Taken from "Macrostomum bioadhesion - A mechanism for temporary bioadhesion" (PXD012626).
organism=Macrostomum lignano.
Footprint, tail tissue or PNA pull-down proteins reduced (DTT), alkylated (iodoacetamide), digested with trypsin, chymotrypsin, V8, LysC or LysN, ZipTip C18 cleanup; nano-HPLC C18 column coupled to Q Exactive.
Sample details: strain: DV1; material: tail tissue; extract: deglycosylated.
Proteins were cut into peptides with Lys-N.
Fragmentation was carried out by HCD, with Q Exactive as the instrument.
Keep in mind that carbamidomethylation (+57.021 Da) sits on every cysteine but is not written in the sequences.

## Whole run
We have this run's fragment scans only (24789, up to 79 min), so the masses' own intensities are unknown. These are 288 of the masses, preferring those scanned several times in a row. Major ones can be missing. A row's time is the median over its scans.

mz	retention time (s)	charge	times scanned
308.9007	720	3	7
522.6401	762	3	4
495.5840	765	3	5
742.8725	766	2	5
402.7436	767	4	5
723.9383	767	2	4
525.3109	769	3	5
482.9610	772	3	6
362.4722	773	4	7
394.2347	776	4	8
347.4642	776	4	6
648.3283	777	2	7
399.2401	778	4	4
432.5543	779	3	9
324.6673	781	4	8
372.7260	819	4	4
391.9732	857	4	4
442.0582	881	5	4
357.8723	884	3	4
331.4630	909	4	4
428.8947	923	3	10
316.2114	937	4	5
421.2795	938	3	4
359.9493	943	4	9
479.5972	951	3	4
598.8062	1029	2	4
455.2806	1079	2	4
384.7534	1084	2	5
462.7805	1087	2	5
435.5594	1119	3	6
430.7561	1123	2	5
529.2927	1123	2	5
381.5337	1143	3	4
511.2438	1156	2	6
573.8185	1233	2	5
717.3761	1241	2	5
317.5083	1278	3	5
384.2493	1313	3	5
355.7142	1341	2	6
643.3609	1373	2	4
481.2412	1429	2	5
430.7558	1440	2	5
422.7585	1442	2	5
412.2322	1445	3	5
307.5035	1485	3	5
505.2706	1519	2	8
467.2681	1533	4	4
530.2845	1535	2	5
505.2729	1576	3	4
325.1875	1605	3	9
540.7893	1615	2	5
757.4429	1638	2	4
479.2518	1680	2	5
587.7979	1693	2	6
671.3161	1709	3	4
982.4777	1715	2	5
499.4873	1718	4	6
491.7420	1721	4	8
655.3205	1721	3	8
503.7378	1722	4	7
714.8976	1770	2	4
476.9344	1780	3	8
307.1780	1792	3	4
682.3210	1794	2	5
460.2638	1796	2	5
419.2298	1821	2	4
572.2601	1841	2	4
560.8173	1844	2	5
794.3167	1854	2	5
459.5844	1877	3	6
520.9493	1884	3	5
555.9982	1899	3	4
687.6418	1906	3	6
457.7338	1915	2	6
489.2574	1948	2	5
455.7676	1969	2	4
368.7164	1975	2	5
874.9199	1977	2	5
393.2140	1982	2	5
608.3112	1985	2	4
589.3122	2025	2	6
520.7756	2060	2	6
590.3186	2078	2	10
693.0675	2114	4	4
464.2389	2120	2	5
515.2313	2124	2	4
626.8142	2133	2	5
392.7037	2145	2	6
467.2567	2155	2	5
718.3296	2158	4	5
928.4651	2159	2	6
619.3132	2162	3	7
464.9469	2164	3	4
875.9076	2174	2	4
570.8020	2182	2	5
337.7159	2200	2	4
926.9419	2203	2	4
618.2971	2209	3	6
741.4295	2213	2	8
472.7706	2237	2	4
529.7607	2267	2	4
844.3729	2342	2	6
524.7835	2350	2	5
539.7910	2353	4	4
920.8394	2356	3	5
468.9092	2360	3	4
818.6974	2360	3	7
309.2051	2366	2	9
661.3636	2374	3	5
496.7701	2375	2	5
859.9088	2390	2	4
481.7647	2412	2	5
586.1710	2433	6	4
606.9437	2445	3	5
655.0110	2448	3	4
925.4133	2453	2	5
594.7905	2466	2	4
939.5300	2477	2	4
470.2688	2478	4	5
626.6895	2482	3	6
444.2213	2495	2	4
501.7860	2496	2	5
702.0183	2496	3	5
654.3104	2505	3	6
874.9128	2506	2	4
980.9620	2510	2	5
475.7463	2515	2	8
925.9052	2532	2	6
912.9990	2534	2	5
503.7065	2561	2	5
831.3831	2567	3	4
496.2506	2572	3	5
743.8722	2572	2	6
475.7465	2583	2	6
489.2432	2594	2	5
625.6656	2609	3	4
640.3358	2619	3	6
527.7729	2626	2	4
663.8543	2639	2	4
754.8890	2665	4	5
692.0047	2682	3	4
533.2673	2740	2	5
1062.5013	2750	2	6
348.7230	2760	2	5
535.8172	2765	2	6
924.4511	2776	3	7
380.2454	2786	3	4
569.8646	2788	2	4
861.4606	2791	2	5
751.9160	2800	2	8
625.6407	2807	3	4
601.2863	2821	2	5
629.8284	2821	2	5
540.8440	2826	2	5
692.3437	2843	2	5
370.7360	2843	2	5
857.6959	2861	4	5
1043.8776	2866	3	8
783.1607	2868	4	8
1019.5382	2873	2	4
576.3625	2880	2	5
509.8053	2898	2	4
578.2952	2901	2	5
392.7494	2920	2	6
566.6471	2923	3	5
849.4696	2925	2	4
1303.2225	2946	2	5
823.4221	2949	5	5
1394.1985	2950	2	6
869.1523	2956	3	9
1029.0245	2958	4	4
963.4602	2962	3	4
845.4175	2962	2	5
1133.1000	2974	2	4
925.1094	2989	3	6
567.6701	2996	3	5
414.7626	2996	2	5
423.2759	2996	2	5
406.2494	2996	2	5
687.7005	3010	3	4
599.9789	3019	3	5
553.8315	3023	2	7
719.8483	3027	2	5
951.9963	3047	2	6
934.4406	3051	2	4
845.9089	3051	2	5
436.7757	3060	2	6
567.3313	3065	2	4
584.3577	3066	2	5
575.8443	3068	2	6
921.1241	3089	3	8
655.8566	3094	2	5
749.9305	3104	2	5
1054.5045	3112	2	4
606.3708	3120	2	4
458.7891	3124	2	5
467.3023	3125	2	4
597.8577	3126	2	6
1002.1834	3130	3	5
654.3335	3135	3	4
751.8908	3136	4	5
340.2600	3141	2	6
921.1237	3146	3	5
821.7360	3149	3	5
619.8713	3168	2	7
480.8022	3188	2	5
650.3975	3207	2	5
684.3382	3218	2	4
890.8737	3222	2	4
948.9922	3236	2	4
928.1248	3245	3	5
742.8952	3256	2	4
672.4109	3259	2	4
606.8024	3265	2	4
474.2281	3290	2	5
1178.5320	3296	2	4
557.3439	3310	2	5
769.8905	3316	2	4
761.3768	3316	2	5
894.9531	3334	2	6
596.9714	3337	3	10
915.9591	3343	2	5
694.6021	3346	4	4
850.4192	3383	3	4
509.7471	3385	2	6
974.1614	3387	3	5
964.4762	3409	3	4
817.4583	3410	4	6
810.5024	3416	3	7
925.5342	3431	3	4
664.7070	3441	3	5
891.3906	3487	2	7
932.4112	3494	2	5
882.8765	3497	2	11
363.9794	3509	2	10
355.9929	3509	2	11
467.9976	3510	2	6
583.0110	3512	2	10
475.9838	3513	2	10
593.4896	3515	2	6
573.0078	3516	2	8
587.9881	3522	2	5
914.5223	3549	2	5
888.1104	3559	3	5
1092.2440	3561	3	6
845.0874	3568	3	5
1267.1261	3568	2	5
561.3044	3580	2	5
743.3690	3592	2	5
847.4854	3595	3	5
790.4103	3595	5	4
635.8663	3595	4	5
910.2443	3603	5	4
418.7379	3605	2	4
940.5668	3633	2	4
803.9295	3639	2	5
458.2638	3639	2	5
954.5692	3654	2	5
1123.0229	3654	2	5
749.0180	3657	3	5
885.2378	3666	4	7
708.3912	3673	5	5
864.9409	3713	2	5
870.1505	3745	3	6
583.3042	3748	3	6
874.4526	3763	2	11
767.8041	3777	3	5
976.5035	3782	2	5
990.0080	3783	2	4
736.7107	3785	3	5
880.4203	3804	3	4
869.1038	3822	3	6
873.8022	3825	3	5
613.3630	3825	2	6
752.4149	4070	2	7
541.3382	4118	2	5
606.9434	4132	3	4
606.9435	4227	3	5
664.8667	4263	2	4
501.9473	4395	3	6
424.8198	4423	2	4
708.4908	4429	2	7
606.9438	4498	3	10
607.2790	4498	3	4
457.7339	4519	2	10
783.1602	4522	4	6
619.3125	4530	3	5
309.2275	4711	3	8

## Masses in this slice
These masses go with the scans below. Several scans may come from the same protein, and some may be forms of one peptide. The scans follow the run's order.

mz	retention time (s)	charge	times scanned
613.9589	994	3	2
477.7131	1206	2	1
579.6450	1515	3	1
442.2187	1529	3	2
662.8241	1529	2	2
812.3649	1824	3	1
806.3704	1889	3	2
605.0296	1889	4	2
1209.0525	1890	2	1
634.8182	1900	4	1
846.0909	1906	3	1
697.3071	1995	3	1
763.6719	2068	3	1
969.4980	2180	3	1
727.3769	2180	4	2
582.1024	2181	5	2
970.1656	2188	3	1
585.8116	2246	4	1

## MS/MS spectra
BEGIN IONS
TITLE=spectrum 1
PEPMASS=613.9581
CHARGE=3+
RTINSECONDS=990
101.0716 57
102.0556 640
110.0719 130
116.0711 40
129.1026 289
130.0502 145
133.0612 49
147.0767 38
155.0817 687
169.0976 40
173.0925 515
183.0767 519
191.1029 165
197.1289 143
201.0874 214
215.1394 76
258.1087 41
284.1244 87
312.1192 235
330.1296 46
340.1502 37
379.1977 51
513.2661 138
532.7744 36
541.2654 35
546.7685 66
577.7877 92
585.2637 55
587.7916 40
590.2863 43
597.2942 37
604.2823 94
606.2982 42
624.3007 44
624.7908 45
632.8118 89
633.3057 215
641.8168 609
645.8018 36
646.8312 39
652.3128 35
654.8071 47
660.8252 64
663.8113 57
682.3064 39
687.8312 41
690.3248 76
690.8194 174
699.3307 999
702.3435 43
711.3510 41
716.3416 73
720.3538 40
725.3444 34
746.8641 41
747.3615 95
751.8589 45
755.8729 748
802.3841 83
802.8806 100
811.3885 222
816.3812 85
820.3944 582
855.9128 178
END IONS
Assigned peaks:
Imm-Q	101.0716
a1	102.0556
Imm-H	110.0719
a2	173.0925
b2-H2O	183.0767
y2	191.1029
b2	201.0874
internal QE	258.1087
b3-H2O	312.1192
b3	330.1296
y8++	513.2661
y9++	577.7877
y5	585.2637
y10-H2O++	632.8118
y10-NH3++	633.3057
y10++	641.8168
b11-H2O++	687.8312
y11-H2O++	690.3248
y11-NH3++	690.8194
y11++	699.3307
y12-H2O++	746.8641
y12-NH3++	747.3615
b12-H2O++	751.8589
y12++	755.8729
y13-H2O++	811.3885
b13-H2O++	816.3812
y13++	820.3944
y14++	855.9128
Top candidate: EAELDQEQRRHQETA
Assignment confidence: 99%

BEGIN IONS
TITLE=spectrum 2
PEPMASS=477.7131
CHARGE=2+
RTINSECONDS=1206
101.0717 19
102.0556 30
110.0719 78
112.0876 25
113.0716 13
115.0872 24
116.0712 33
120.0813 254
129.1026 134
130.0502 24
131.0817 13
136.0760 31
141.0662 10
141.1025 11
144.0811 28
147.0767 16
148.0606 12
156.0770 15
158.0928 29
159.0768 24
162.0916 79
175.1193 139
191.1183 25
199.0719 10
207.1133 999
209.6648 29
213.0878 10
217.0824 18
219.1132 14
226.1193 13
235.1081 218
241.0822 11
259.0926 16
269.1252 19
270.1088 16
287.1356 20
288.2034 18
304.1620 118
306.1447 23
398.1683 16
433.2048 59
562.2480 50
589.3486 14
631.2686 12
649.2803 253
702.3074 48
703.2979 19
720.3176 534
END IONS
Assigned peaks:
Imm-E	102.0556
Imm-R-NH3	112.0876
Imm-F	120.0813
internal AS-CO	131.0817
internal AS-H2O	141.0662
y1-NH3	158.0928
internal AS	159.0768
y1	175.1193
internal FA-CO	191.1183
internal SE-H2O	199.0719
a2	207.1133
internal SE	217.0824
internal FA	219.1132
b2	235.1081
internal EE-H2O	241.0822
internal EE	259.0926
y2-NH3	287.1356
y2	304.1620
b3	306.1447
y3	433.2048
y4	562.2480
y5-H2O	631.2686
y5	649.2803
y6-H2O	702.3074
y6	720.3176
Top candidate: SFASEEER
Assignment confidence: 99%

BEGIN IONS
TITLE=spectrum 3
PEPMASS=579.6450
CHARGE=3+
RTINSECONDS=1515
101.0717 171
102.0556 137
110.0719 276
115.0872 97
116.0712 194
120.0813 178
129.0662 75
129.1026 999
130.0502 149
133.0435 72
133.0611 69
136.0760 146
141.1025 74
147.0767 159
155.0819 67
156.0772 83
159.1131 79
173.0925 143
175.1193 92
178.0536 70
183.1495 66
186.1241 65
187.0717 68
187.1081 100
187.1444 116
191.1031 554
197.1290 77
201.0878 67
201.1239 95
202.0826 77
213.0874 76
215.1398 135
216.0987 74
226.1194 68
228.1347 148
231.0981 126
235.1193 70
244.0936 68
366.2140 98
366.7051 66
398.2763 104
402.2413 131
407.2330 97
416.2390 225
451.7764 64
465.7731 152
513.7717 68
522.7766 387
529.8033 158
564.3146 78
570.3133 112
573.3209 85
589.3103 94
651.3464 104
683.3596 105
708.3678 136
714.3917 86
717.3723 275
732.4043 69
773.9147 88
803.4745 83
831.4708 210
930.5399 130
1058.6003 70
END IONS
Assigned peaks:
Imm-Q	101.0717
y2-H2O	173.0925
y2	191.1031
b7++	366.7051
b8-H2O++	407.2330
b8++	416.2390
b9++	465.7731
b10++	529.8033
b11-H2O++	564.3146
b11++	573.3209
b13-H2O++	651.3464
b14-H2O++	708.3678
b7-H2O	714.3917
b14++	717.3723
b7	732.4043
b15++	773.9147
a8	803.4745
b8	831.4708
b9	930.5399
b10	1058.6003
Top candidate: KSRSSVSVVQSSSNLTA
Assignment confidence: 90%

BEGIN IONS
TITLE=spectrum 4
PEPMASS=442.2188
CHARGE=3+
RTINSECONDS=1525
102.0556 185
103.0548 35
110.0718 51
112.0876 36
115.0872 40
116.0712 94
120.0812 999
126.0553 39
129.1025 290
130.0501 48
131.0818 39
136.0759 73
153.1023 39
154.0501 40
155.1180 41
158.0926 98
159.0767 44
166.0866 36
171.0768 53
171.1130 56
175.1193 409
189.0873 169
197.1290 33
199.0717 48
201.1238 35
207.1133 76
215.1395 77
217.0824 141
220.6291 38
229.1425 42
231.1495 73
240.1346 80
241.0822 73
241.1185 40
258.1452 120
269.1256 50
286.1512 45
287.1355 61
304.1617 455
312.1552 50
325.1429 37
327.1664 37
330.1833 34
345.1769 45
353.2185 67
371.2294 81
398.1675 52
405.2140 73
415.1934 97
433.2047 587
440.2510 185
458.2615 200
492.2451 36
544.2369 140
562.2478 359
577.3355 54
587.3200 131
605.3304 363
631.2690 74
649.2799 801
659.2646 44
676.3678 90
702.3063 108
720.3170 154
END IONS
Compared with scan 2, the neutral mass is about 370.22 Da heavier. The peaks in common include that scan's y1, y2, y3, y4, y5 and y6. Moved by the same mass: scan 2's b2 to 605.3304 (b5 here), b3 to 676.3678 (b6 here).
Assigned peaks:
Imm-E	102.0556
Imm-R-NH3	112.0876
Imm-F	120.0812
internal AS-CO	131.0818
y1-NH3	158.0926
internal AS	159.0767
y1	175.1193
internal SE-CO	189.0873
internal SE-H2O	199.0717
internal LS	201.1238
internal SE	217.0824
b4-H2O++	220.6291
b2-H2O	240.1346
b2-NH3	241.1185
b2	258.1452
y2-H2O	286.1512
y2-NH3	287.1355
y2	304.1617
y5++	325.1429
b3-H2O	353.2185
b3	371.2294
y3-H2O	415.1934
y3	433.2047
b4-H2O	440.2510
b4	458.2615
y4-H2O	544.2369
y4	562.2478
a5	577.3355
b5-H2O	587.3200
b5	605.3304
y5-H2O	631.2690
y5	649.2799
b6	676.3678
y6-H2O	702.3063
y6	720.3170
Top candidate: KELSFASEEER
Assignment confidence: 99%

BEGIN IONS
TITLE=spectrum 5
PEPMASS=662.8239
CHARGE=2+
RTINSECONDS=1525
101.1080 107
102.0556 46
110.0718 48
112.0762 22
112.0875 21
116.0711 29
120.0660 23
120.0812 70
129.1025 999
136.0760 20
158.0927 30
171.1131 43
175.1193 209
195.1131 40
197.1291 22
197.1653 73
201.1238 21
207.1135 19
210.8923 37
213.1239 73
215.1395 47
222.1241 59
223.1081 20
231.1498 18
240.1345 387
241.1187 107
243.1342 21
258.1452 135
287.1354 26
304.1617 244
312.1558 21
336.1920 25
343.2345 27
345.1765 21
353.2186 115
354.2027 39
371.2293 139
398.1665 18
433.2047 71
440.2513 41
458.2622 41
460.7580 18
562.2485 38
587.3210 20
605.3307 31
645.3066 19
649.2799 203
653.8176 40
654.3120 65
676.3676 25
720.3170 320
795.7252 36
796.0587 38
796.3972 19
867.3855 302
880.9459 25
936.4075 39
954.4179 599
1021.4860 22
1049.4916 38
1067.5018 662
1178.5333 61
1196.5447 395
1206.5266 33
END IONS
The same neutral mass as scan 4, in a different charge state and at about the same time. The peaks in common include that scan's b5, b6, y1, y2, y3, y4, y5 and y6.
Assigned peaks:
a1	101.1080
Imm-E	102.0556
Imm-R-NH3	112.0875
Imm-F	120.0812
y1-NH3	158.0927
y1	175.1193
internal LS	201.1238
internal EL-CO	215.1395
b2-H2O	240.1345
b2-NH3	241.1187
internal EL	243.1342
b2	258.1452
y2-NH3	287.1354
y2	304.1617
a3	343.2345
b3-H2O	353.2186
b3-NH3	354.2027
b3	371.2293
y3	433.2047
b4-H2O	440.2513
b4	458.2622
y4	562.2485
b5-H2O	587.3210
b5	605.3307
y5	649.2799
precursor-H2O++	653.8176
precursor-NH3++	654.3120
b6	676.3676
y6	720.3170
y7	867.3855
y8-H2O	936.4075
y8	954.4179
b9	1021.4860
y9-H2O	1049.4916
y9	1067.5018
y10-H2O	1178.5333
y10	1196.5447
Top candidate: KELSFASEEER
Assignment confidence: 99%

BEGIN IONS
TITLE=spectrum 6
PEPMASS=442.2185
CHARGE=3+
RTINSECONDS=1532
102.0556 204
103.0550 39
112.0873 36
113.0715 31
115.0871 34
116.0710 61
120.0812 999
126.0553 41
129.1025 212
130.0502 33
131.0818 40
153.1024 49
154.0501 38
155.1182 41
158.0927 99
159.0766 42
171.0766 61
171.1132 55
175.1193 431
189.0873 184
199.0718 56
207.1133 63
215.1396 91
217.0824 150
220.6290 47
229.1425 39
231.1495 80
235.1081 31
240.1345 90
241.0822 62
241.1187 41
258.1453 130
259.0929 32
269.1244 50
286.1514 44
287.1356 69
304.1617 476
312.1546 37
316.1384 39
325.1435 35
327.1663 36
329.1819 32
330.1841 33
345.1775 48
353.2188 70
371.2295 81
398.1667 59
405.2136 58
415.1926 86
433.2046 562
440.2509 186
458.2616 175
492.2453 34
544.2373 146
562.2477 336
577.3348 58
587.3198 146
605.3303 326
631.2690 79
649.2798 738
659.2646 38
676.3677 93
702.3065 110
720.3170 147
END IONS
The same neutral mass as scan 5, in a different charge state and at about the same time. The peaks in common include scan 5's b5, b6, y1, y2, y3, y4, y5 and y6.
Assigned peaks:
Imm-E	102.0556
Imm-R-NH3	112.0873
Imm-F	120.0812
internal AS-CO	131.0818
y1-NH3	158.0927
internal AS	159.0766
y1	175.1193
internal SE-CO	189.0873
internal SE-H2O	199.0718
internal SF-CO	207.1133
internal SE	217.0824
b4-H2O++	220.6290
internal SF	235.1081
b2-H2O	240.1345
internal EE-H2O	241.0822
b2-NH3	241.1187
b2	258.1453
internal EE	259.0929
y2-H2O	286.1514
y2-NH3	287.1356
y2	304.1617
y5-H2O++	316.1384
y5++	325.1435
b3-H2O	353.2188
b3	371.2295
y3-H2O	415.1926
y3	433.2046
b4-H2O	440.2509
b4	458.2616
y4-H2O	544.2373
y4	562.2477
a5	577.3348
b5-H2O	587.3198
b5	605.3303
y5-H2O	631.2690
y5	649.2798
b6	676.3677
y6-H2O	702.3065
y6	720.3170
Top candidate: KELSFASEEER
Assignment confidence: 99%

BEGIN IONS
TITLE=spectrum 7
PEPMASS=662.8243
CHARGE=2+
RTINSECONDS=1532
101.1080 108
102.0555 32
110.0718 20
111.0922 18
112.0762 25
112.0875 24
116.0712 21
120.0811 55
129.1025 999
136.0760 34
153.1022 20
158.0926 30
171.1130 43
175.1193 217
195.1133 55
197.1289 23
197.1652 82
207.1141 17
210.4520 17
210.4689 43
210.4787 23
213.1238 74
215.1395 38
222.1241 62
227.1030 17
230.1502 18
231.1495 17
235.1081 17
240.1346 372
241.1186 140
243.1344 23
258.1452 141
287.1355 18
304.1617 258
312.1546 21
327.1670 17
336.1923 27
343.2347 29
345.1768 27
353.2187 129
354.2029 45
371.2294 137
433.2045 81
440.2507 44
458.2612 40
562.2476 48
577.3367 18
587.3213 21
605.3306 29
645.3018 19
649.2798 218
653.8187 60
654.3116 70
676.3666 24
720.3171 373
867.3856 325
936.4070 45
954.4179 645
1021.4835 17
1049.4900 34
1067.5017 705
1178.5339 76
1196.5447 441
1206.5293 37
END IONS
Same neutral mass as scan 6, at another charge and at about the same time. The peaks in common include scan 6's b5, b6, y1, y2, y3, y4, y5 and y6.
Assigned peaks:
a1	101.1080
Imm-E	102.0555
Imm-R-NH3	112.0875
Imm-F	120.0811
y1-NH3	158.0926
y1	175.1193
internal SF-CO	207.1141
internal EL-CO	215.1395
a2	230.1502
internal SF	235.1081
b2-H2O	240.1346
b2-NH3	241.1186
internal EL	243.1344
b2	258.1452
y2-NH3	287.1355
y2	304.1617
a3	343.2347
b3-H2O	353.2187
b3-NH3	354.2029
b3	371.2294
y3	433.2045
b4-H2O	440.2507
b4	458.2612
y4	562.2476
a5	577.3367
b5-H2O	587.3213
b5	605.3306
y5	649.2798
precursor-H2O++	653.8187
precursor-NH3++	654.3116
b6	676.3666
y6	720.3171
y7	867.3856
y8-H2O	936.4070
y8	954.4179
b9	1021.4835
y9-H2O	1049.4900
y9	1067.5017
y10-H2O	1178.5339
y10	1196.5447
Top candidate: KELSFASEEER
Assignment confidence: 99%

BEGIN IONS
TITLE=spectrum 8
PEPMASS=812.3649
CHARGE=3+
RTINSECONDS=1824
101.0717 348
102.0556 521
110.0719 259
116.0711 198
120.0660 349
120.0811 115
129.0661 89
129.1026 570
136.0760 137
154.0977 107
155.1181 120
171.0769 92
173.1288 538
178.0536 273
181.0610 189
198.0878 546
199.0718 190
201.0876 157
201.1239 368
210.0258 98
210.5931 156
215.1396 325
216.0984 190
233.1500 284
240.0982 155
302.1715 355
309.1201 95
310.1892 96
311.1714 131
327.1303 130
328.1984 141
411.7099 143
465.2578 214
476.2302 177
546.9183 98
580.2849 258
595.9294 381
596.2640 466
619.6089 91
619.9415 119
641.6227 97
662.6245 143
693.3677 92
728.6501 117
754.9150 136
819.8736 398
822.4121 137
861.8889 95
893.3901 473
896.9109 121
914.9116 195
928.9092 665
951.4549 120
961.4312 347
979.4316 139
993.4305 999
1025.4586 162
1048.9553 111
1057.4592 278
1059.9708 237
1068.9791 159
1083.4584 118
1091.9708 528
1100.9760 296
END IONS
Assigned peaks:
Imm-Q	101.0717
y1-H2O	102.0556
Imm-H	110.0719
y1	120.0660
internal SL-CO	173.1288
internal QS-H2O	198.0878
internal AE	201.0876
internal SL	201.1239
y2-H2O	215.1396
internal QS	216.0984
y2	233.1500
y3-H2O	302.1715
b3-H2O	310.1892
b3-NH3	311.1714
b3	328.1984
b7++	411.7099
b4	465.2578
b8++	476.2302
b5	580.2849
b6	693.3677
b14++	819.8736
b7	822.4121
b15++	893.3901
b16++	928.9092
b8	951.4549
b17++	993.4305
b18-NH3++	1048.9553
b18++	1057.4592
b19-H2O++	1091.9708
b19++	1100.9760
Top candidate: KAQHDLEESEERADM(ox)AEQSLT as its M+2 isotope
Assignment confidence: 85%

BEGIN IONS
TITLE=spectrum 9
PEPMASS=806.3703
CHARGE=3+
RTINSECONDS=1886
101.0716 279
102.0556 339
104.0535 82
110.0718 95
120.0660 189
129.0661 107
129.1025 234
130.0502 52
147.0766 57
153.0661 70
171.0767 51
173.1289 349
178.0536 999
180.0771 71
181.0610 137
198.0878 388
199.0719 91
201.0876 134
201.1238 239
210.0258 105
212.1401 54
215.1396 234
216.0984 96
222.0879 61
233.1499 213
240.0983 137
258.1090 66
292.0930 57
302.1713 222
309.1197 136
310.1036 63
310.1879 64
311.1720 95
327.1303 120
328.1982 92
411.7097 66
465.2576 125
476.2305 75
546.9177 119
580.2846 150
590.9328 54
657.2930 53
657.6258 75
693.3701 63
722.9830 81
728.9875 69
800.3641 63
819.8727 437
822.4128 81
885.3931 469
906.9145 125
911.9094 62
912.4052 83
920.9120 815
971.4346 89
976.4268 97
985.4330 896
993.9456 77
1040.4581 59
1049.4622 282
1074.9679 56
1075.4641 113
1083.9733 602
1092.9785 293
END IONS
Assigned peaks:
Imm-Q	101.0716
y1-H2O	102.0556
Imm-M	104.0535
Imm-H	110.0718
y1	120.0660
internal SL-CO	173.1289
internal QS-H2O	198.0878
internal AE	201.0876
internal SL	201.1238
y2-H2O	215.1396
internal QS	216.0984
y2	233.1499
internal EQ-H2O	240.0983
internal EQ	258.1090
y3-H2O	302.1713
b3-H2O	310.1879
b3-NH3	311.1720
b3	328.1982
b7++	411.7097
b4	465.2576
b8++	476.2305
b5	580.2846
b6	693.3701
precursor-H2O+++	800.3641
b14++	819.8727
b7	822.4128
b15++	885.3931
b16-H2O++	911.9094
b16-NH3++	912.4052
b16++	920.9120
b17-H2O++	976.4268
b17++	985.4330
b18-H2O++	1040.4581
b18++	1049.4622
b19-H2O++	1083.9733
b19++	1092.9785
Top candidate: KAQHDLEESEERADMAEQSLT
Assignment confidence: 99%

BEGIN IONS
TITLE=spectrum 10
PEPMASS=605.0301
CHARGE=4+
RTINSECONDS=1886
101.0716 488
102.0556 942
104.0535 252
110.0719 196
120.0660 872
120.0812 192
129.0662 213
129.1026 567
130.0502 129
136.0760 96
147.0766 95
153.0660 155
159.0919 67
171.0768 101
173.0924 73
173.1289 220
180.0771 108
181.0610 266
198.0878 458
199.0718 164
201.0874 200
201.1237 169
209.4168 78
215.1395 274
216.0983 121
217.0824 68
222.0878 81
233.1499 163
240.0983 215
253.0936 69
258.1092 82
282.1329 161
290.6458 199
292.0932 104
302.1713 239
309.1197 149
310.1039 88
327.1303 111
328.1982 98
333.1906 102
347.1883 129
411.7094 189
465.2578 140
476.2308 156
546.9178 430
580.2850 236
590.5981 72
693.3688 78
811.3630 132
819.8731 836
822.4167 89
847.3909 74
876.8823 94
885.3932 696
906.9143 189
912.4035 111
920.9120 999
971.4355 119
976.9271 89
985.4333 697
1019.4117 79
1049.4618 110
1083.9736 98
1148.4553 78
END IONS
The same neutral mass as scan 9, at another charge and at about the same time. Shared peaks include that scan's b8++, b14++, b15++, b16++, b17++, b18++, y1 and y2.
Assigned peaks:
Imm-Q	101.0716
y1-H2O	102.0556
Imm-M	104.0535
Imm-H	110.0719
y1	120.0660
internal AE-CO	173.0924
internal SL-CO	173.1289
internal QS-H2O	198.0878
internal ES-H2O	199.0718
internal AE	201.0874
internal SL	201.1237
y2-H2O	215.1395
internal QS	216.0983
internal ES	217.0824
y2	233.1499
internal EQ-H2O	240.0983
internal HD	253.0936
internal EQ	258.1092
b5-NH3++	282.1329
b5++	290.6458
y3-H2O	302.1713
b3	328.1982
b6++	347.1883
b7++	411.7094
b4	465.2578
b8++	476.2308
b14+++	546.9178
b5	580.2850
b15+++	590.5981
b6	693.3688
b14-NH3++	811.3630
b14++	819.8731
b7	822.4167
b15-NH3++	876.8823
b15++	885.3932
b16-NH3++	912.4035
b16++	920.9120
y17++	976.9271
b17++	985.4333
b18++	1049.4618
b19-H2O++	1083.9736
Top candidate: KAQHDLEESEERADMAEQSLT
Assignment confidence: 99%

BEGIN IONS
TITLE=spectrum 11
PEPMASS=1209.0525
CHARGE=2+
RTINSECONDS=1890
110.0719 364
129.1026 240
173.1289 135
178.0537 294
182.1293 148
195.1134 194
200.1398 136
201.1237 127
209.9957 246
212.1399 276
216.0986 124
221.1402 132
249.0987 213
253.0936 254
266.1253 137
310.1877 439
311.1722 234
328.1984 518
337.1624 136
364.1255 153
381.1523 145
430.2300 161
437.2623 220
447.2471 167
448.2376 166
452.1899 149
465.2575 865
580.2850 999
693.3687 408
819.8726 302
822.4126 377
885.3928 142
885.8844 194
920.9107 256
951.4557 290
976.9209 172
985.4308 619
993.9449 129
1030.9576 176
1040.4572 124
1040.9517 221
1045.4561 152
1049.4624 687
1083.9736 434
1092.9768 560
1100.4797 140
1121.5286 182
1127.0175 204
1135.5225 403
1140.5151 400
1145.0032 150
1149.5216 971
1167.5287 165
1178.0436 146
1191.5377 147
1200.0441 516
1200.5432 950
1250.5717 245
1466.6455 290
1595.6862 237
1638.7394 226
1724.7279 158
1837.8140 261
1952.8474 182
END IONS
The same neutral mass as scan 10, in a different charge state and at about the same time. The peaks in common include that scan's b6, b7, b14++, b15++, b16++, b17++, b18++ and y17++.
Assigned peaks:
Imm-H	110.0719
internal SL-CO	173.1289
b2-H2O	182.1293
b2	200.1398
internal SL	201.1237
internal QS	216.0986
internal HD	253.0936
internal QH	266.1253
b3-H2O	310.1877
b3-NH3	311.1722
b3	328.1984
internal AQH	337.1624
internal QHD	381.1523
y4-H2O	430.2300
a4	437.2623
b4-H2O	447.2471
y4	448.2376
internal AQHD	452.1899
b4	465.2575
b5	580.2850
b6	693.3687
b14++	819.8726
b7	822.4126
b15++	885.3928
b16++	920.9107
b8	951.4557
y17++	976.9209
b17++	985.4308
b18-H2O++	1040.4572
b18-NH3++	1040.9517
y18++	1045.4561
b18++	1049.4624
b19-H2O++	1083.9736
b19++	1092.9768
y19-H2O++	1100.4797
y10	1121.5286
b20-H2O++	1140.5151
y20++	1145.0032
b20++	1149.5216
b10	1167.5287
precursor-H2O++	1200.0441
precursor-NH3++	1200.5432
y11	1250.5717
y13	1466.6455
y14	1595.6862
b14	1638.7394
y15	1724.7279
y16	1837.8140
y17	1952.8474
Top candidate: KAQHDLEESEERADMAEQSLT
Assignment confidence: 99%

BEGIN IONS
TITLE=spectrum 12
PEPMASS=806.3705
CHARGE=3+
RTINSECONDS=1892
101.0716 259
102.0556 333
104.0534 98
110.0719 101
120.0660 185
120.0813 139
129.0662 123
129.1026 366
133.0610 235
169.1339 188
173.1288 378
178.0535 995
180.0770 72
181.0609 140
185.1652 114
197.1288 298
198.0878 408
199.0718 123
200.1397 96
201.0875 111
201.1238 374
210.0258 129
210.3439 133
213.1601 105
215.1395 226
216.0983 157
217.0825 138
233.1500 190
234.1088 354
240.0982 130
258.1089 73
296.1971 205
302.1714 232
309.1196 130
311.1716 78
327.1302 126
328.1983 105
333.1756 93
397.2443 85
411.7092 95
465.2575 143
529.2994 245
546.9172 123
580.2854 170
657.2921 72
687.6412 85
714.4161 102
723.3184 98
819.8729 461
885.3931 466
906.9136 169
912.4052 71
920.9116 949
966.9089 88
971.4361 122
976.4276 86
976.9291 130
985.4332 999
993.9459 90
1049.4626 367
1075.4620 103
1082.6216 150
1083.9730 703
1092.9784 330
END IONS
Same precursor as scan 9 and at about the same time. The peaks in common include scan 9's b14++, b15++, b16++, b17++, b18++, b19++, y1 and y2.
Assigned peaks:
Imm-Q	101.0716
y1-H2O	102.0556
Imm-M	104.0534
Imm-H	110.0719
y1	120.0660
internal SL-CO	173.1288
internal QS-H2O	198.0878
internal ES-H2O	199.0718
b2	200.1397
internal AE	201.0875
internal SL	201.1238
y2-H2O	215.1395
internal QS	216.0983
internal ES	217.0825
y2	233.1500
internal EQ-H2O	240.0982
internal EQ	258.1089
y3-H2O	302.1714
b3-NH3	311.1716
b3	328.1983
b7++	411.7092
b4	465.2575
b5	580.2854
b14++	819.8729
b15++	885.3931
b16-NH3++	912.4052
b16++	920.9116
b17-H2O++	976.4276
y17++	976.9291
b17++	985.4332
b18++	1049.4626
b19-H2O++	1083.9730
b19++	1092.9784
Top candidate: KAQHDLEESEERADMAEQSLT
Assignment confidence: 99%

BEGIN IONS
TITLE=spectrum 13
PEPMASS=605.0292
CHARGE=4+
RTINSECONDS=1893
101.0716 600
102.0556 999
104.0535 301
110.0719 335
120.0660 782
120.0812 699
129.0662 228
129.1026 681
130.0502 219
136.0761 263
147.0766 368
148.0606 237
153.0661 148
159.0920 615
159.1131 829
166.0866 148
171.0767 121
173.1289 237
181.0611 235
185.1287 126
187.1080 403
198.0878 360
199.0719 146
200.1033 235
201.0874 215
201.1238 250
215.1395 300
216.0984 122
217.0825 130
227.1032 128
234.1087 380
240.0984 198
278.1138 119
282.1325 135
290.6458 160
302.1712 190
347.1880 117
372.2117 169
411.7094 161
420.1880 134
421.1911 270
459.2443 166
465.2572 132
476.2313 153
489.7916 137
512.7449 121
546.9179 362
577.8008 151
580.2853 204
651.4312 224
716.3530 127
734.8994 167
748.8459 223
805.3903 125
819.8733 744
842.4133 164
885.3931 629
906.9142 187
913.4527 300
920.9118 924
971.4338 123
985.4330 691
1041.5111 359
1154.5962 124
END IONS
The same neutral mass as scan 9, in a different charge state and at about the same time. Recurring here: scan 9's b5, b7++, b8++, b14++, b15++, b16++, b17++ and y1.
Assigned peaks:
Imm-Q	101.0716
y1-H2O	102.0556
Imm-M	104.0535
Imm-H	110.0719
y1	120.0660
y2-H2O	215.1395
b5-NH3++	282.1325
b5++	290.6458
y3-H2O	302.1712
b6++	347.1880
b7++	411.7094
b4	465.2572
b8++	476.2313
b14+++	546.9179
b5	580.2853
b7-NH3	805.3903
b14++	819.8733
b15++	885.3931
b16++	920.9118
b17++	985.4330
Top candidate: KAQHDLEESEERADMAEQSLT
Assignment confidence: 99%

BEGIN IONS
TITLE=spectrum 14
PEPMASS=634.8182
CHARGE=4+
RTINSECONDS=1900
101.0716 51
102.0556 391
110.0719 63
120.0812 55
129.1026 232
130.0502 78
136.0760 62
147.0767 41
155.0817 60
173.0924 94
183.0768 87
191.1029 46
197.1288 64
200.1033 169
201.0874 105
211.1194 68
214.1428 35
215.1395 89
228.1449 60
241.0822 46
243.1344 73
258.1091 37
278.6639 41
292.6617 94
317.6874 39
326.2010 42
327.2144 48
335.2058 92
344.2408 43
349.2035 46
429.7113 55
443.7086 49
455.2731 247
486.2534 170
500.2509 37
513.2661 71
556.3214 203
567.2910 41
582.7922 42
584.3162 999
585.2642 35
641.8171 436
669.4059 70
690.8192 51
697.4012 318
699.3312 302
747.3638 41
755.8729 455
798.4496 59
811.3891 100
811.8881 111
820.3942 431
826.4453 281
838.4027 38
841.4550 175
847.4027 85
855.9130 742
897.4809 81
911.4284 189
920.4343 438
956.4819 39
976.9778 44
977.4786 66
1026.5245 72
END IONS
Against scan 1, this peptide measures about 696.39 Da heavier. The peaks in common include scan 1's y2, y5, y8++, y10++, y11++, y12++ and y14++. Moved by the same mass: scan 1's b2 to 897.4809 (b8 here), b3 to 1026.5245 (b9 here).
Assigned peaks:
Imm-Q	101.0716
Imm-E	102.0556
Imm-H	110.0719
y2-H2O	173.0924
internal EA-H2O	183.0768
y2	191.1029
internal EA	201.0874
b2-NH3	211.1194
internal EL-CO	215.1395
b2	228.1449
internal EL	243.1344
internal QE	258.1091
b5++	292.6617
b3	327.2144
b6++	349.2035
b4	455.2731
y8++	513.2661
a5	556.3214
b5-NH3	567.2910
b5	584.3162
y5	585.2642
y10++	641.8171
a6	669.4059
y11-NH3++	690.8192
b6	697.4012
y11++	699.3312
b13-H2O++	747.3638
y12++	755.8729
a7	798.4496
b14-H2O++	811.3891
b14-NH3++	811.8881
b14++	820.3942
b7	826.4453
y14-NH3++	847.4027
y14++	855.9130
b8	897.4809
y15-H2O++	911.4284
y15++	920.4343
y16++	976.9778
y16++ iso1	977.4786
b9	1026.5245
Top candidate: ARVQELEAELDQEQRRHQETA
Assignment confidence: 99%

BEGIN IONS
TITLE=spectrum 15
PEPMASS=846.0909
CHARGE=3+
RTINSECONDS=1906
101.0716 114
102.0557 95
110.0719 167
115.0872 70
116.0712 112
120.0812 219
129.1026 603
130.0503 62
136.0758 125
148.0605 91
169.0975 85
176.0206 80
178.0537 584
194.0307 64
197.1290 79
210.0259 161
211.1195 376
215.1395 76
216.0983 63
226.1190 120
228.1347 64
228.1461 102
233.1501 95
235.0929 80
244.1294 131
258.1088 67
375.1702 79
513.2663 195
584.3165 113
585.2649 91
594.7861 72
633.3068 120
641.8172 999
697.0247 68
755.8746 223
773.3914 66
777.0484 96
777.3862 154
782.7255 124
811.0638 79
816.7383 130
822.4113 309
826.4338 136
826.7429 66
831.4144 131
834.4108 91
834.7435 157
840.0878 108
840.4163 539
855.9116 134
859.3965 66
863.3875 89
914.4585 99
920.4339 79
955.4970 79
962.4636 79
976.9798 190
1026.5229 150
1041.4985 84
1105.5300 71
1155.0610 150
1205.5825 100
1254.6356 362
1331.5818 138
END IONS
The same neutral mass as scan 14, at another charge and at about the same time. Recurring here: that scan's b9, y5, y8++, y10++, y12++, y14++, y15++ and y16++.
Assigned peaks:
Imm-Q	101.0716
Imm-E	102.0557
Imm-H	110.0719
b2-NH3	211.1195
internal VQ	228.1347
b2	228.1461
internal QE	258.1088
y8++	513.2663
b5	584.3165
y5	585.2649
y10-NH3++	633.3068
y10++	641.8172
y12++	755.8746
y20+++	822.4113
precursor-H2O+++	840.0878
precursor-NH3+++	840.4163
y14++	855.9116
y15++	920.4339
y16++	976.9798
b9	1026.5229
y17++	1041.4985
y18++	1105.5300
y19++	1155.0610
b11	1254.6356
Top candidate: ARVQELEAELDQEQRRHQETA
Assignment confidence: 99%

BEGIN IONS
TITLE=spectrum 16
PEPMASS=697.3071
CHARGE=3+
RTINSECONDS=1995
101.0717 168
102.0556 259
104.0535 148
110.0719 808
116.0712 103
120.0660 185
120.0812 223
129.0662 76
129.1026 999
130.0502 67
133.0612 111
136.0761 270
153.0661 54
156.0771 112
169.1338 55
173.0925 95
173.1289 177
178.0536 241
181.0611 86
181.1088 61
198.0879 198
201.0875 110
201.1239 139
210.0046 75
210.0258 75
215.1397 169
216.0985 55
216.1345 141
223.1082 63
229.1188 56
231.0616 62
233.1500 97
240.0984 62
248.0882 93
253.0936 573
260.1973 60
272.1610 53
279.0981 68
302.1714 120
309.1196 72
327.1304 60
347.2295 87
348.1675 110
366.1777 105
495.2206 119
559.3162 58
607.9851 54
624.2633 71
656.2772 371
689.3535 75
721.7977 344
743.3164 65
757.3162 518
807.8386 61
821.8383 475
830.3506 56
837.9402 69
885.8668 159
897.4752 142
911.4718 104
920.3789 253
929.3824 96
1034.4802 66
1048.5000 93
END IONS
Against scan 13, this peptide measures about 327.19 Da lighter. The peaks in common include scan 13's y1. Shifted by that mass, divided by the ion's charge: scan 13's b5 to 253.0936 (b2 here), b14++ to 656.2772 (b11++ here), b15++ to 721.7977 (b12++ here), b16++ to 757.3162 (b13++ here), b17++ to 821.8383 (b14++ here).
Assigned peaks:
Imm-Q	101.0717
y1-H2O	102.0556
Imm-M	104.0535
Imm-H	110.0719
y1	120.0660
internal AE-CO	173.0925
internal SL-CO	173.1289
internal QS-H2O	198.0879
internal AE	201.0875
internal SL	201.1239
y2-H2O	215.1397
internal QS	216.0985
internal DL	229.1188
y2	233.1500
b2	253.0936
y3-H2O	302.1714
b3-H2O	348.1675
b3	366.1777
b4	495.2206
b5	624.2633
b11++	656.2772
b12++	721.7977
b13++	757.3162
b14++	821.8383
b15++	885.8668
b16-H2O++	920.3789
b16++	929.3824
Top candidate: HDLEESEERADMAEQSLT
Assignment confidence: 99%

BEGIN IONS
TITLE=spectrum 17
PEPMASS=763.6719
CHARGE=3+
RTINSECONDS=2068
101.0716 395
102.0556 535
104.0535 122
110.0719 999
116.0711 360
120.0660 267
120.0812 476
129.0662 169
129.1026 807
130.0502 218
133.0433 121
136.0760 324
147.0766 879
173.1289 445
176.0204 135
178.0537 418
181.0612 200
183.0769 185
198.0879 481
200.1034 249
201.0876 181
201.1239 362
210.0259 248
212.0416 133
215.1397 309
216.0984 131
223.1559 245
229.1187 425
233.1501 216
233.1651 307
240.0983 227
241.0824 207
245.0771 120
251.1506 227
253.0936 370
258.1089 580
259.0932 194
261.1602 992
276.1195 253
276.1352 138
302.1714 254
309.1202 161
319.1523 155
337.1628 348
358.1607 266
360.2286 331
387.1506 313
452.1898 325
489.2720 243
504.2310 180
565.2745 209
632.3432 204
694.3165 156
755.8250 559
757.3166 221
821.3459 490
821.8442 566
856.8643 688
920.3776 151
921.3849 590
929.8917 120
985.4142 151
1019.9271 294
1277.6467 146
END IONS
Against scan 13, the neutral mass is about 128.09 Da lighter. Recurring here: that scan's y1. Moved by the same mass, divided by the ion's charge: scan 13's b4 to 337.1628 (b3 here), b5 to 452.1898 (b4 here), b14++ to 755.8250 (b13++ here), b15++ to 821.3459 (b14++ here), b16++ to 856.8643 (b15++ here).
Assigned peaks:
Imm-Q	101.0716
y1-H2O	102.0556
Imm-M	104.0535
Imm-H	110.0719
y1	120.0660
b2-NH3	183.0769
b2	200.1034
y2-H2O	215.1397
y2	233.1501
y3-H2O	302.1714
b3-H2O	319.1523
b3	337.1628
internal DLE	358.1607
b4	452.1898
b5	565.2745
b6	694.3165
b13++	755.8250
b14++	821.3459
b14++ iso1	821.8442
b15++	856.8643
b16++	921.3849
b17++	985.4142
b18-H2O++	1019.9271
Top candidate: AQHDLEESEERADMAEQSLT
Assignment confidence: 99%

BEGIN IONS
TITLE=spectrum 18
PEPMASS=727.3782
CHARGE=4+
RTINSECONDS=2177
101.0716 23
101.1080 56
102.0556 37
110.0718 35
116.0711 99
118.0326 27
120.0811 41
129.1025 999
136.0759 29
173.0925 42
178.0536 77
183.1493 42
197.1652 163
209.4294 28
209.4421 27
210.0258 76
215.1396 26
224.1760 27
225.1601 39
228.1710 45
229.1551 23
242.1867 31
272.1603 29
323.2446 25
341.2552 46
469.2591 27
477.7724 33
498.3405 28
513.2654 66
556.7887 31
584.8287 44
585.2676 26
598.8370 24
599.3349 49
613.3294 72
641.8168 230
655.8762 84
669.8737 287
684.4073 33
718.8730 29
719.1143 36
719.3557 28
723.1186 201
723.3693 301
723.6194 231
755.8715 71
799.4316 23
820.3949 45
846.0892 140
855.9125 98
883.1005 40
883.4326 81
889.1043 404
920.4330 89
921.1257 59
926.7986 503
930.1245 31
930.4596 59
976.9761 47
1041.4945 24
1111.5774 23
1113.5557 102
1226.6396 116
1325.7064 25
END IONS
Against scan 15, this peptide measures about 370.23 Da heavier. The peaks in common include that scan's y5, y8++, y10++, y12++, y14++, y15++, y16++ and y17++.
Assigned peaks:
Imm-Q	101.0716
a1	101.1080
Imm-E	102.0556
Imm-H	110.0718
y2-H2O	173.0925
b2-H2O	224.1760
b2-NH3	225.1601
b2	242.1867
b8-NH3++	469.2591
b8++	477.7724
y8++	513.2654
y5	585.2676
b10++	598.8370
y10++	641.8168
precursor-NH3++++	723.1186
precursor-NH3++++ iso1	723.3693
precursor-NH3++++ iso2	723.6194
y12++	755.8715
y13++	820.3949
y21+++	846.0892
y14++	855.9125
y22+++	889.1043
y15++	920.4330
y23+++	926.7986
y16++	976.9761
y17++	1041.4945
Top candidate: KLEARVQELEAELDQEQRRHQETA
Assignment confidence: 99%

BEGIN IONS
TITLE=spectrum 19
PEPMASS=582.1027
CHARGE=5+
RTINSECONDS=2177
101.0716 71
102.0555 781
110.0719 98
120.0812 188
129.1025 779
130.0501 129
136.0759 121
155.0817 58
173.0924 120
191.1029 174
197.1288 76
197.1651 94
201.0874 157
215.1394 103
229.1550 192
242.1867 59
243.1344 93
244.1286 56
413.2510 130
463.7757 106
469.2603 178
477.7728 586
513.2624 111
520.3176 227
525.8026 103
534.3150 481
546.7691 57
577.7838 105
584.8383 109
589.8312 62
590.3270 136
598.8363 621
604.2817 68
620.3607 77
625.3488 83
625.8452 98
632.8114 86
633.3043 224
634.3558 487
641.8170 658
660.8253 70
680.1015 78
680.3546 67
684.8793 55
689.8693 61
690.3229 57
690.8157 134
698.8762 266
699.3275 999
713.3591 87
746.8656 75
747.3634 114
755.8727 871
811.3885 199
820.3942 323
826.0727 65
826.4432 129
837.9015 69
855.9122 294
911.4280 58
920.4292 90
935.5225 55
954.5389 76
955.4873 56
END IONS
Same neutral mass as scan 18, in a different charge state and at about the same time. Shared peaks include that scan's b8++, b10++, y8++, y10++, y12++, y13++, y14++ and y15++.
Assigned peaks:
Imm-Q	101.0716
Imm-E	102.0555
Imm-H	110.0719
y2-H2O	173.0924
y2	191.1029
internal EA	201.0874
internal LE-CO	215.1394
b2	242.1867
internal LE	243.1344
b7++	413.2510
b8-NH3++	469.2603
b8++	477.7728
y8++	513.2624
b9-NH3++	525.8026
b9++	534.3150
y9++	577.7838
b10-H2O++	589.8312
b10-NH3++	590.3270
b10++	598.8363
b11-H2O++	625.3488
b11-NH3++	625.8452
y10-H2O++	632.8114
y10-NH3++	633.3043
b11++	634.3558
y10++	641.8170
b12-H2O++	689.8693
y11-H2O++	690.3229
y11-NH3++	690.8157
b12++	698.8762
y11++	699.3275
y12-H2O++	746.8656
y12-NH3++	747.3634
y12++	755.8727
y13-H2O++	811.3885
y13++	820.3942
y14++	855.9122
y15-H2O++	911.4280
y15++	920.4292
b8	954.5389
Top candidate: KLEARVQELEAELDQEQRRHQETA
Assignment confidence: 99%

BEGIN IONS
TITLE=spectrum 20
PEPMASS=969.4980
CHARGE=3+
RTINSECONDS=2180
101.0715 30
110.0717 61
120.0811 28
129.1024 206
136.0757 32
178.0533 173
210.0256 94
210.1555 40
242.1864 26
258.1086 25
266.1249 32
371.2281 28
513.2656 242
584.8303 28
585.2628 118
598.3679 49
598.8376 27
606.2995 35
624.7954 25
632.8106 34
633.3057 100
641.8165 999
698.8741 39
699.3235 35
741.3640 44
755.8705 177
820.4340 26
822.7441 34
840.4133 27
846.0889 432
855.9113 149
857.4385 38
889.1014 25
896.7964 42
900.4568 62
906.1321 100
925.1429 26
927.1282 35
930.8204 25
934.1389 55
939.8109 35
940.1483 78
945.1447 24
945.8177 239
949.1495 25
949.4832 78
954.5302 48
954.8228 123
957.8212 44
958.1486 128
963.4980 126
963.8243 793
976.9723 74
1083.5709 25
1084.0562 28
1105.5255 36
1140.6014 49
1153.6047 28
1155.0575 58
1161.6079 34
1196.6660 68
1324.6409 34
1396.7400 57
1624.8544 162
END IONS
Same neutral mass as scan 19, at another charge and at about the same time. Shared peaks include that scan's b8, b10++, b12++, y8++, y10++, y11++, y12++ and y14++.
Assigned peaks:
Imm-Q	101.0715
Imm-H	110.0717
b2	242.1864
internal QE	258.1086
internal HQ	266.1249
b3	371.2281
y8++	513.2656
y5	585.2628
b5	598.3679
b10++	598.8376
y10-H2O++	632.8106
y10-NH3++	633.3057
y10++	641.8165
b12++	698.8741
y11++	699.3235
y6	741.3640
y12++	755.8705
y21+++	846.0889
y14++	855.9113
y22+++	889.1014
b8	954.5302
precursor-H2O+++	963.4980
precursor-NH3+++	963.8243
y16++	976.9723
b18++	1083.5709
y18++	1105.5255
y19++	1155.0575
b19++	1161.6079
b10	1196.6660
y22-NH3++	1324.6409
b12	1396.7400
b14	1624.8544
Top candidate: KLEARVQELEAELDQEQRRHQETA
Assignment confidence: 99%

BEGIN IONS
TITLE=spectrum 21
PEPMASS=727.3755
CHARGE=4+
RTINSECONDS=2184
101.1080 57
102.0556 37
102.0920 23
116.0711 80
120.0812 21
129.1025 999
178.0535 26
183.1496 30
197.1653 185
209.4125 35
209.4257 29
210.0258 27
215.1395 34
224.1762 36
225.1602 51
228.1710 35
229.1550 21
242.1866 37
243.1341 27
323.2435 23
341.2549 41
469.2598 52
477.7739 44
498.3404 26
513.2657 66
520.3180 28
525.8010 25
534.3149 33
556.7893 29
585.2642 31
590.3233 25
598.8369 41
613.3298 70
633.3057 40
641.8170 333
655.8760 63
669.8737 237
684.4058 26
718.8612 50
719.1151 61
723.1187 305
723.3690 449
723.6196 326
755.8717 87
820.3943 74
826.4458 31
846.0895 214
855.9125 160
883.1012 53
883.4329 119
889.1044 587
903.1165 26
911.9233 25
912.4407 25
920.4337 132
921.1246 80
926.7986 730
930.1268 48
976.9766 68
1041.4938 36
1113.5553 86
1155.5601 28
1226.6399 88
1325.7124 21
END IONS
Same neutral mass as scan 20, in a different charge state and at about the same time. Recurring here: scan 20's y5, y8++, y10++, y12++, y14++, y16++, y21+++ and y22+++.
Assigned peaks:
a1	101.1080
Imm-E	102.0556
internal LE-CO	215.1395
b2-H2O	224.1762
b2-NH3	225.1602
b2	242.1866
internal LE	243.1341
b8-NH3++	469.2598
b8++	477.7739
y8++	513.2657
b9-NH3++	525.8010
b9++	534.3149
y5	585.2642
b10-NH3++	590.3233
b10++	598.8369
y10-NH3++	633.3057
y10++	641.8170
precursor-NH3++++	723.1187
precursor-NH3++++ iso1	723.3690
precursor-NH3++++ iso2	723.6196
y12++	755.8717
y13++	820.3943
y21+++	846.0895
y14++	855.9125
y22+++	889.1044
y15-NH3++	911.9233
y15++	920.4337
y23+++	926.7986
y16++	976.9766
y17++	1041.4938
Top candidate: KLEARVQELEAELDQEQRRHQETA
Assignment confidence: 99%

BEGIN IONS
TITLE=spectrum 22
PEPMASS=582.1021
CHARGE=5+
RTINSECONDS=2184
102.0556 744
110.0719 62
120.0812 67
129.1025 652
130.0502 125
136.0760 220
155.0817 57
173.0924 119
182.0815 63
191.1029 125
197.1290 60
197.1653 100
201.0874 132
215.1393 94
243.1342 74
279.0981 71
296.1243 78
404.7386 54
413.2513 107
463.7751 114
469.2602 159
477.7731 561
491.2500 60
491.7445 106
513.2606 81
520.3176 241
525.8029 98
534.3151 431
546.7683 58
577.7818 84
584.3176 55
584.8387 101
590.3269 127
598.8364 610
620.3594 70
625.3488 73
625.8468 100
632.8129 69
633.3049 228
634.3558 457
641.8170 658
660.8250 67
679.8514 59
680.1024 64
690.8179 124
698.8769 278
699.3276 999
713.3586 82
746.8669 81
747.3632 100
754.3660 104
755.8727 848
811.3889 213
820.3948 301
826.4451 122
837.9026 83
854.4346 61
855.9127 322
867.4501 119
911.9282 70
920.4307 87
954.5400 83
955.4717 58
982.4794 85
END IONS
Same neutral mass as scan 21, at another charge and at about the same time. The peaks in common include scan 21's b9++, b10++, y8++, y10++, y12++, y13++, y14++ and y15++.
Assigned peaks:
Imm-E	102.0556
Imm-H	110.0719
y2-H2O	173.0924
y2	191.1029
internal EA	201.0874
internal LE-CO	215.1393
internal LE	243.1342
b7-NH3++	404.7386
b7++	413.2513
b8-NH3++	469.2602
b8++	477.7731
y8++	513.2606
b9-NH3++	525.8029
b9++	534.3151
y9++	577.7818
b10-NH3++	590.3269
b10++	598.8364
b11-H2O++	625.3488
b11-NH3++	625.8468
y10-H2O++	632.8129
y10-NH3++	633.3049
b11++	634.3558
y10++	641.8170
y11-NH3++	690.8179
b12++	698.8769
y11++	699.3276
y12-H2O++	746.8669
y12-NH3++	747.3632
y12++	755.8727
y13-H2O++	811.3889
y13++	820.3948
y14++	855.9127
y15-NH3++	911.9282
y15++	920.4307
b8	954.5400
Top candidate: KLEARVQELEAELDQEQRRHQETA
Assignment confidence: 90%

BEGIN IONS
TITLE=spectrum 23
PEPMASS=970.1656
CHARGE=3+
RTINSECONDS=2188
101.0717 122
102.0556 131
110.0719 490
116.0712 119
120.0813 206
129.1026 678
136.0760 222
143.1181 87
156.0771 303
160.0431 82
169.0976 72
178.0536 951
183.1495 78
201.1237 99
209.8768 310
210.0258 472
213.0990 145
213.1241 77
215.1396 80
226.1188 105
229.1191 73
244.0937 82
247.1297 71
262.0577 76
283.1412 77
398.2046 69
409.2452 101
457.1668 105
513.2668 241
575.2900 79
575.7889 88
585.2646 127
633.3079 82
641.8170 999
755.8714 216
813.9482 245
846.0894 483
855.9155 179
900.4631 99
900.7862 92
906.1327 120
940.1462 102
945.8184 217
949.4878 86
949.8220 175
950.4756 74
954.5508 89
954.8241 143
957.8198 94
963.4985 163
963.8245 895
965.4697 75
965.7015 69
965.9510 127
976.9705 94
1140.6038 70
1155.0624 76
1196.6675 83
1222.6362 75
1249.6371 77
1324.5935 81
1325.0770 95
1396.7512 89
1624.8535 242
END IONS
Assigned peaks:
Imm-Q	101.0717
Imm-E	102.0556
Imm-H	110.0719
b4-NH3++	213.1241
y8++	513.2668
y5	585.2646
y10-NH3++	633.3079
y10++	641.8170
y12++	755.8714
y21+++	846.0894
y14++	855.9155
b8	954.5508
precursor-H2O+++	963.4985
precursor-NH3+++	963.8245
y16++	976.9705
y19++	1155.0624
b10	1196.6675
b12	1396.7512
b14	1624.8535
Top candidate: KLEARVQELEAELDQEQRRHQETA as its M+2 isotope
Assignment confidence: 90%

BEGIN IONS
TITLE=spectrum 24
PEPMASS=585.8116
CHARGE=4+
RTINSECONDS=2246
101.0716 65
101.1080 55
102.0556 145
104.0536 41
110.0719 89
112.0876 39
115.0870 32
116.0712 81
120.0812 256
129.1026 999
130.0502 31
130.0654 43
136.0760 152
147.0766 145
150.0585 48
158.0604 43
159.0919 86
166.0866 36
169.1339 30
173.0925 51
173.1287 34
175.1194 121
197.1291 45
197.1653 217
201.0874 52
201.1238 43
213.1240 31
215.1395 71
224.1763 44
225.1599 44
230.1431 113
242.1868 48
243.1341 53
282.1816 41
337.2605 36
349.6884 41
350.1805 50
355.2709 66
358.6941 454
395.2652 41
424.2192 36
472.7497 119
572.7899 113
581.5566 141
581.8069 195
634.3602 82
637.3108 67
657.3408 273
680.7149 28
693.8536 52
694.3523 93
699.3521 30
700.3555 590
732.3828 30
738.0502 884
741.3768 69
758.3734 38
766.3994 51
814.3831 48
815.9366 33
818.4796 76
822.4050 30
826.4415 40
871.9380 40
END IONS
Against scan 20, this peptide measures about 566.25 Da lighter. Shared peaks include that scan's b2. Shifted by that mass, divided by the ion's charge: that scan's y8++ to 230.1431 (y3++ here), y10++ to 358.6941 (y5++ here), y12++ to 472.7497 (y7++ here), y14++ to 572.7899 (y9++ here), y16++ to 693.8536 (y11++ here).
Assigned peaks:
Imm-Q	101.0716
a1	101.1080
Imm-E	102.0556
Imm-R-NH3	112.0876
internal EA-CO	173.0925
y1	175.1194
internal EA	201.0874
b4-NH3++	213.1240
internal LE-CO	215.1395
b2-H2O	224.1763
b2-NH3	225.1599
y3++	230.1431
b2	242.1868
internal LE	243.1341
y5-H2O++	349.6884
y5-NH3++	350.1805
y5++	358.6941
y7++	472.7497
y9++	572.7899
precursor-NH3++++	581.5566
precursor-NH3++++ iso1	581.8069
b11++	634.3602
y10++	637.3108
y16+++	657.3408
y11++	693.8536
y5-NH3	699.3521
y17+++	700.3555
y18+++	738.0502
y12++	758.3734
y6-NH3	814.3831
y13++	822.4050
y14++	871.9380
Top candidate: KLEARVQELEAELDQEQRR
Assignment confidence: 99%

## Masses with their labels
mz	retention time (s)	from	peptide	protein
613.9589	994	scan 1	EAELDQEQRRHQETA	Paramyosin (A0A1I8JI03)
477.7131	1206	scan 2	SFASEEER	Paramyosin (A0A1I8JI03)
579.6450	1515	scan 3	KSRSSVSVVQSSSNLTA	Paramyosin (A0A1I8JI03)
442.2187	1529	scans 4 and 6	KELSFASEEER	Paramyosin (A0A1I8JI03)
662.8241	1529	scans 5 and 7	KELSFASEEER	Paramyosin (A0A1I8JI03)
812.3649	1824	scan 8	KAQHDLEESEERADM(ox)AEQSLT as its M+2 isotope	Paramyosin (A0A1I8JI03)
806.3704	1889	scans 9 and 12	KAQHDLEESEERADMAEQSLT	Paramyosin (A0A1I8JI03)
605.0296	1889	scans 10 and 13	KAQHDLEESEERADMAEQSLT	Paramyosin (A0A1I8JI03)
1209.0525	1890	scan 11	KAQHDLEESEERADMAEQSLT	Paramyosin (A0A1I8JI03)
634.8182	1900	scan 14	ARVQELEAELDQEQRRHQETA	Paramyosin (A0A1I8JI03)
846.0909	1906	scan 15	ARVQELEAELDQEQRRHQETA	Paramyosin (A0A1I8JI03)
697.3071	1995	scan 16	HDLEESEERADMAEQSLT	Paramyosin (A0A1I8JI03)
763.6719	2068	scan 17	AQHDLEESEERADMAEQSLT	Paramyosin (A0A1I8JI03)
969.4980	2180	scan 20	KLEARVQELEAELDQEQRRHQETA	Paramyosin (A0A1I8JI03)
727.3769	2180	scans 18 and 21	KLEARVQELEAELDQEQRRHQETA	Paramyosin (A0A1I8JI03)
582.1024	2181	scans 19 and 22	KLEARVQELEAELDQEQRRHQETA	Paramyosin (A0A1I8JI03)
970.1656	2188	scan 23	KLEARVQELEAELDQEQRRHQETA as its M+2 isotope	Paramyosin (A0A1I8JI03)
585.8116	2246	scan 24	KLEARVQELEAELDQEQRR	Paramyosin (A0A1I8JI03)

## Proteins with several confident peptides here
- Scans 1, 2, 3, 4, 5, 6, 7, 8, 9, 10, 11, 12, 13, 14, 15, 16, 17, 18, 19, 20, 21, 22, 23 and 24: 10 peptides of Paramyosin (A0A1I8JI03). These scans cover residues 1840-1863, 1874-1884, 1924-1944 and 1949-1965 of its 1988 residues.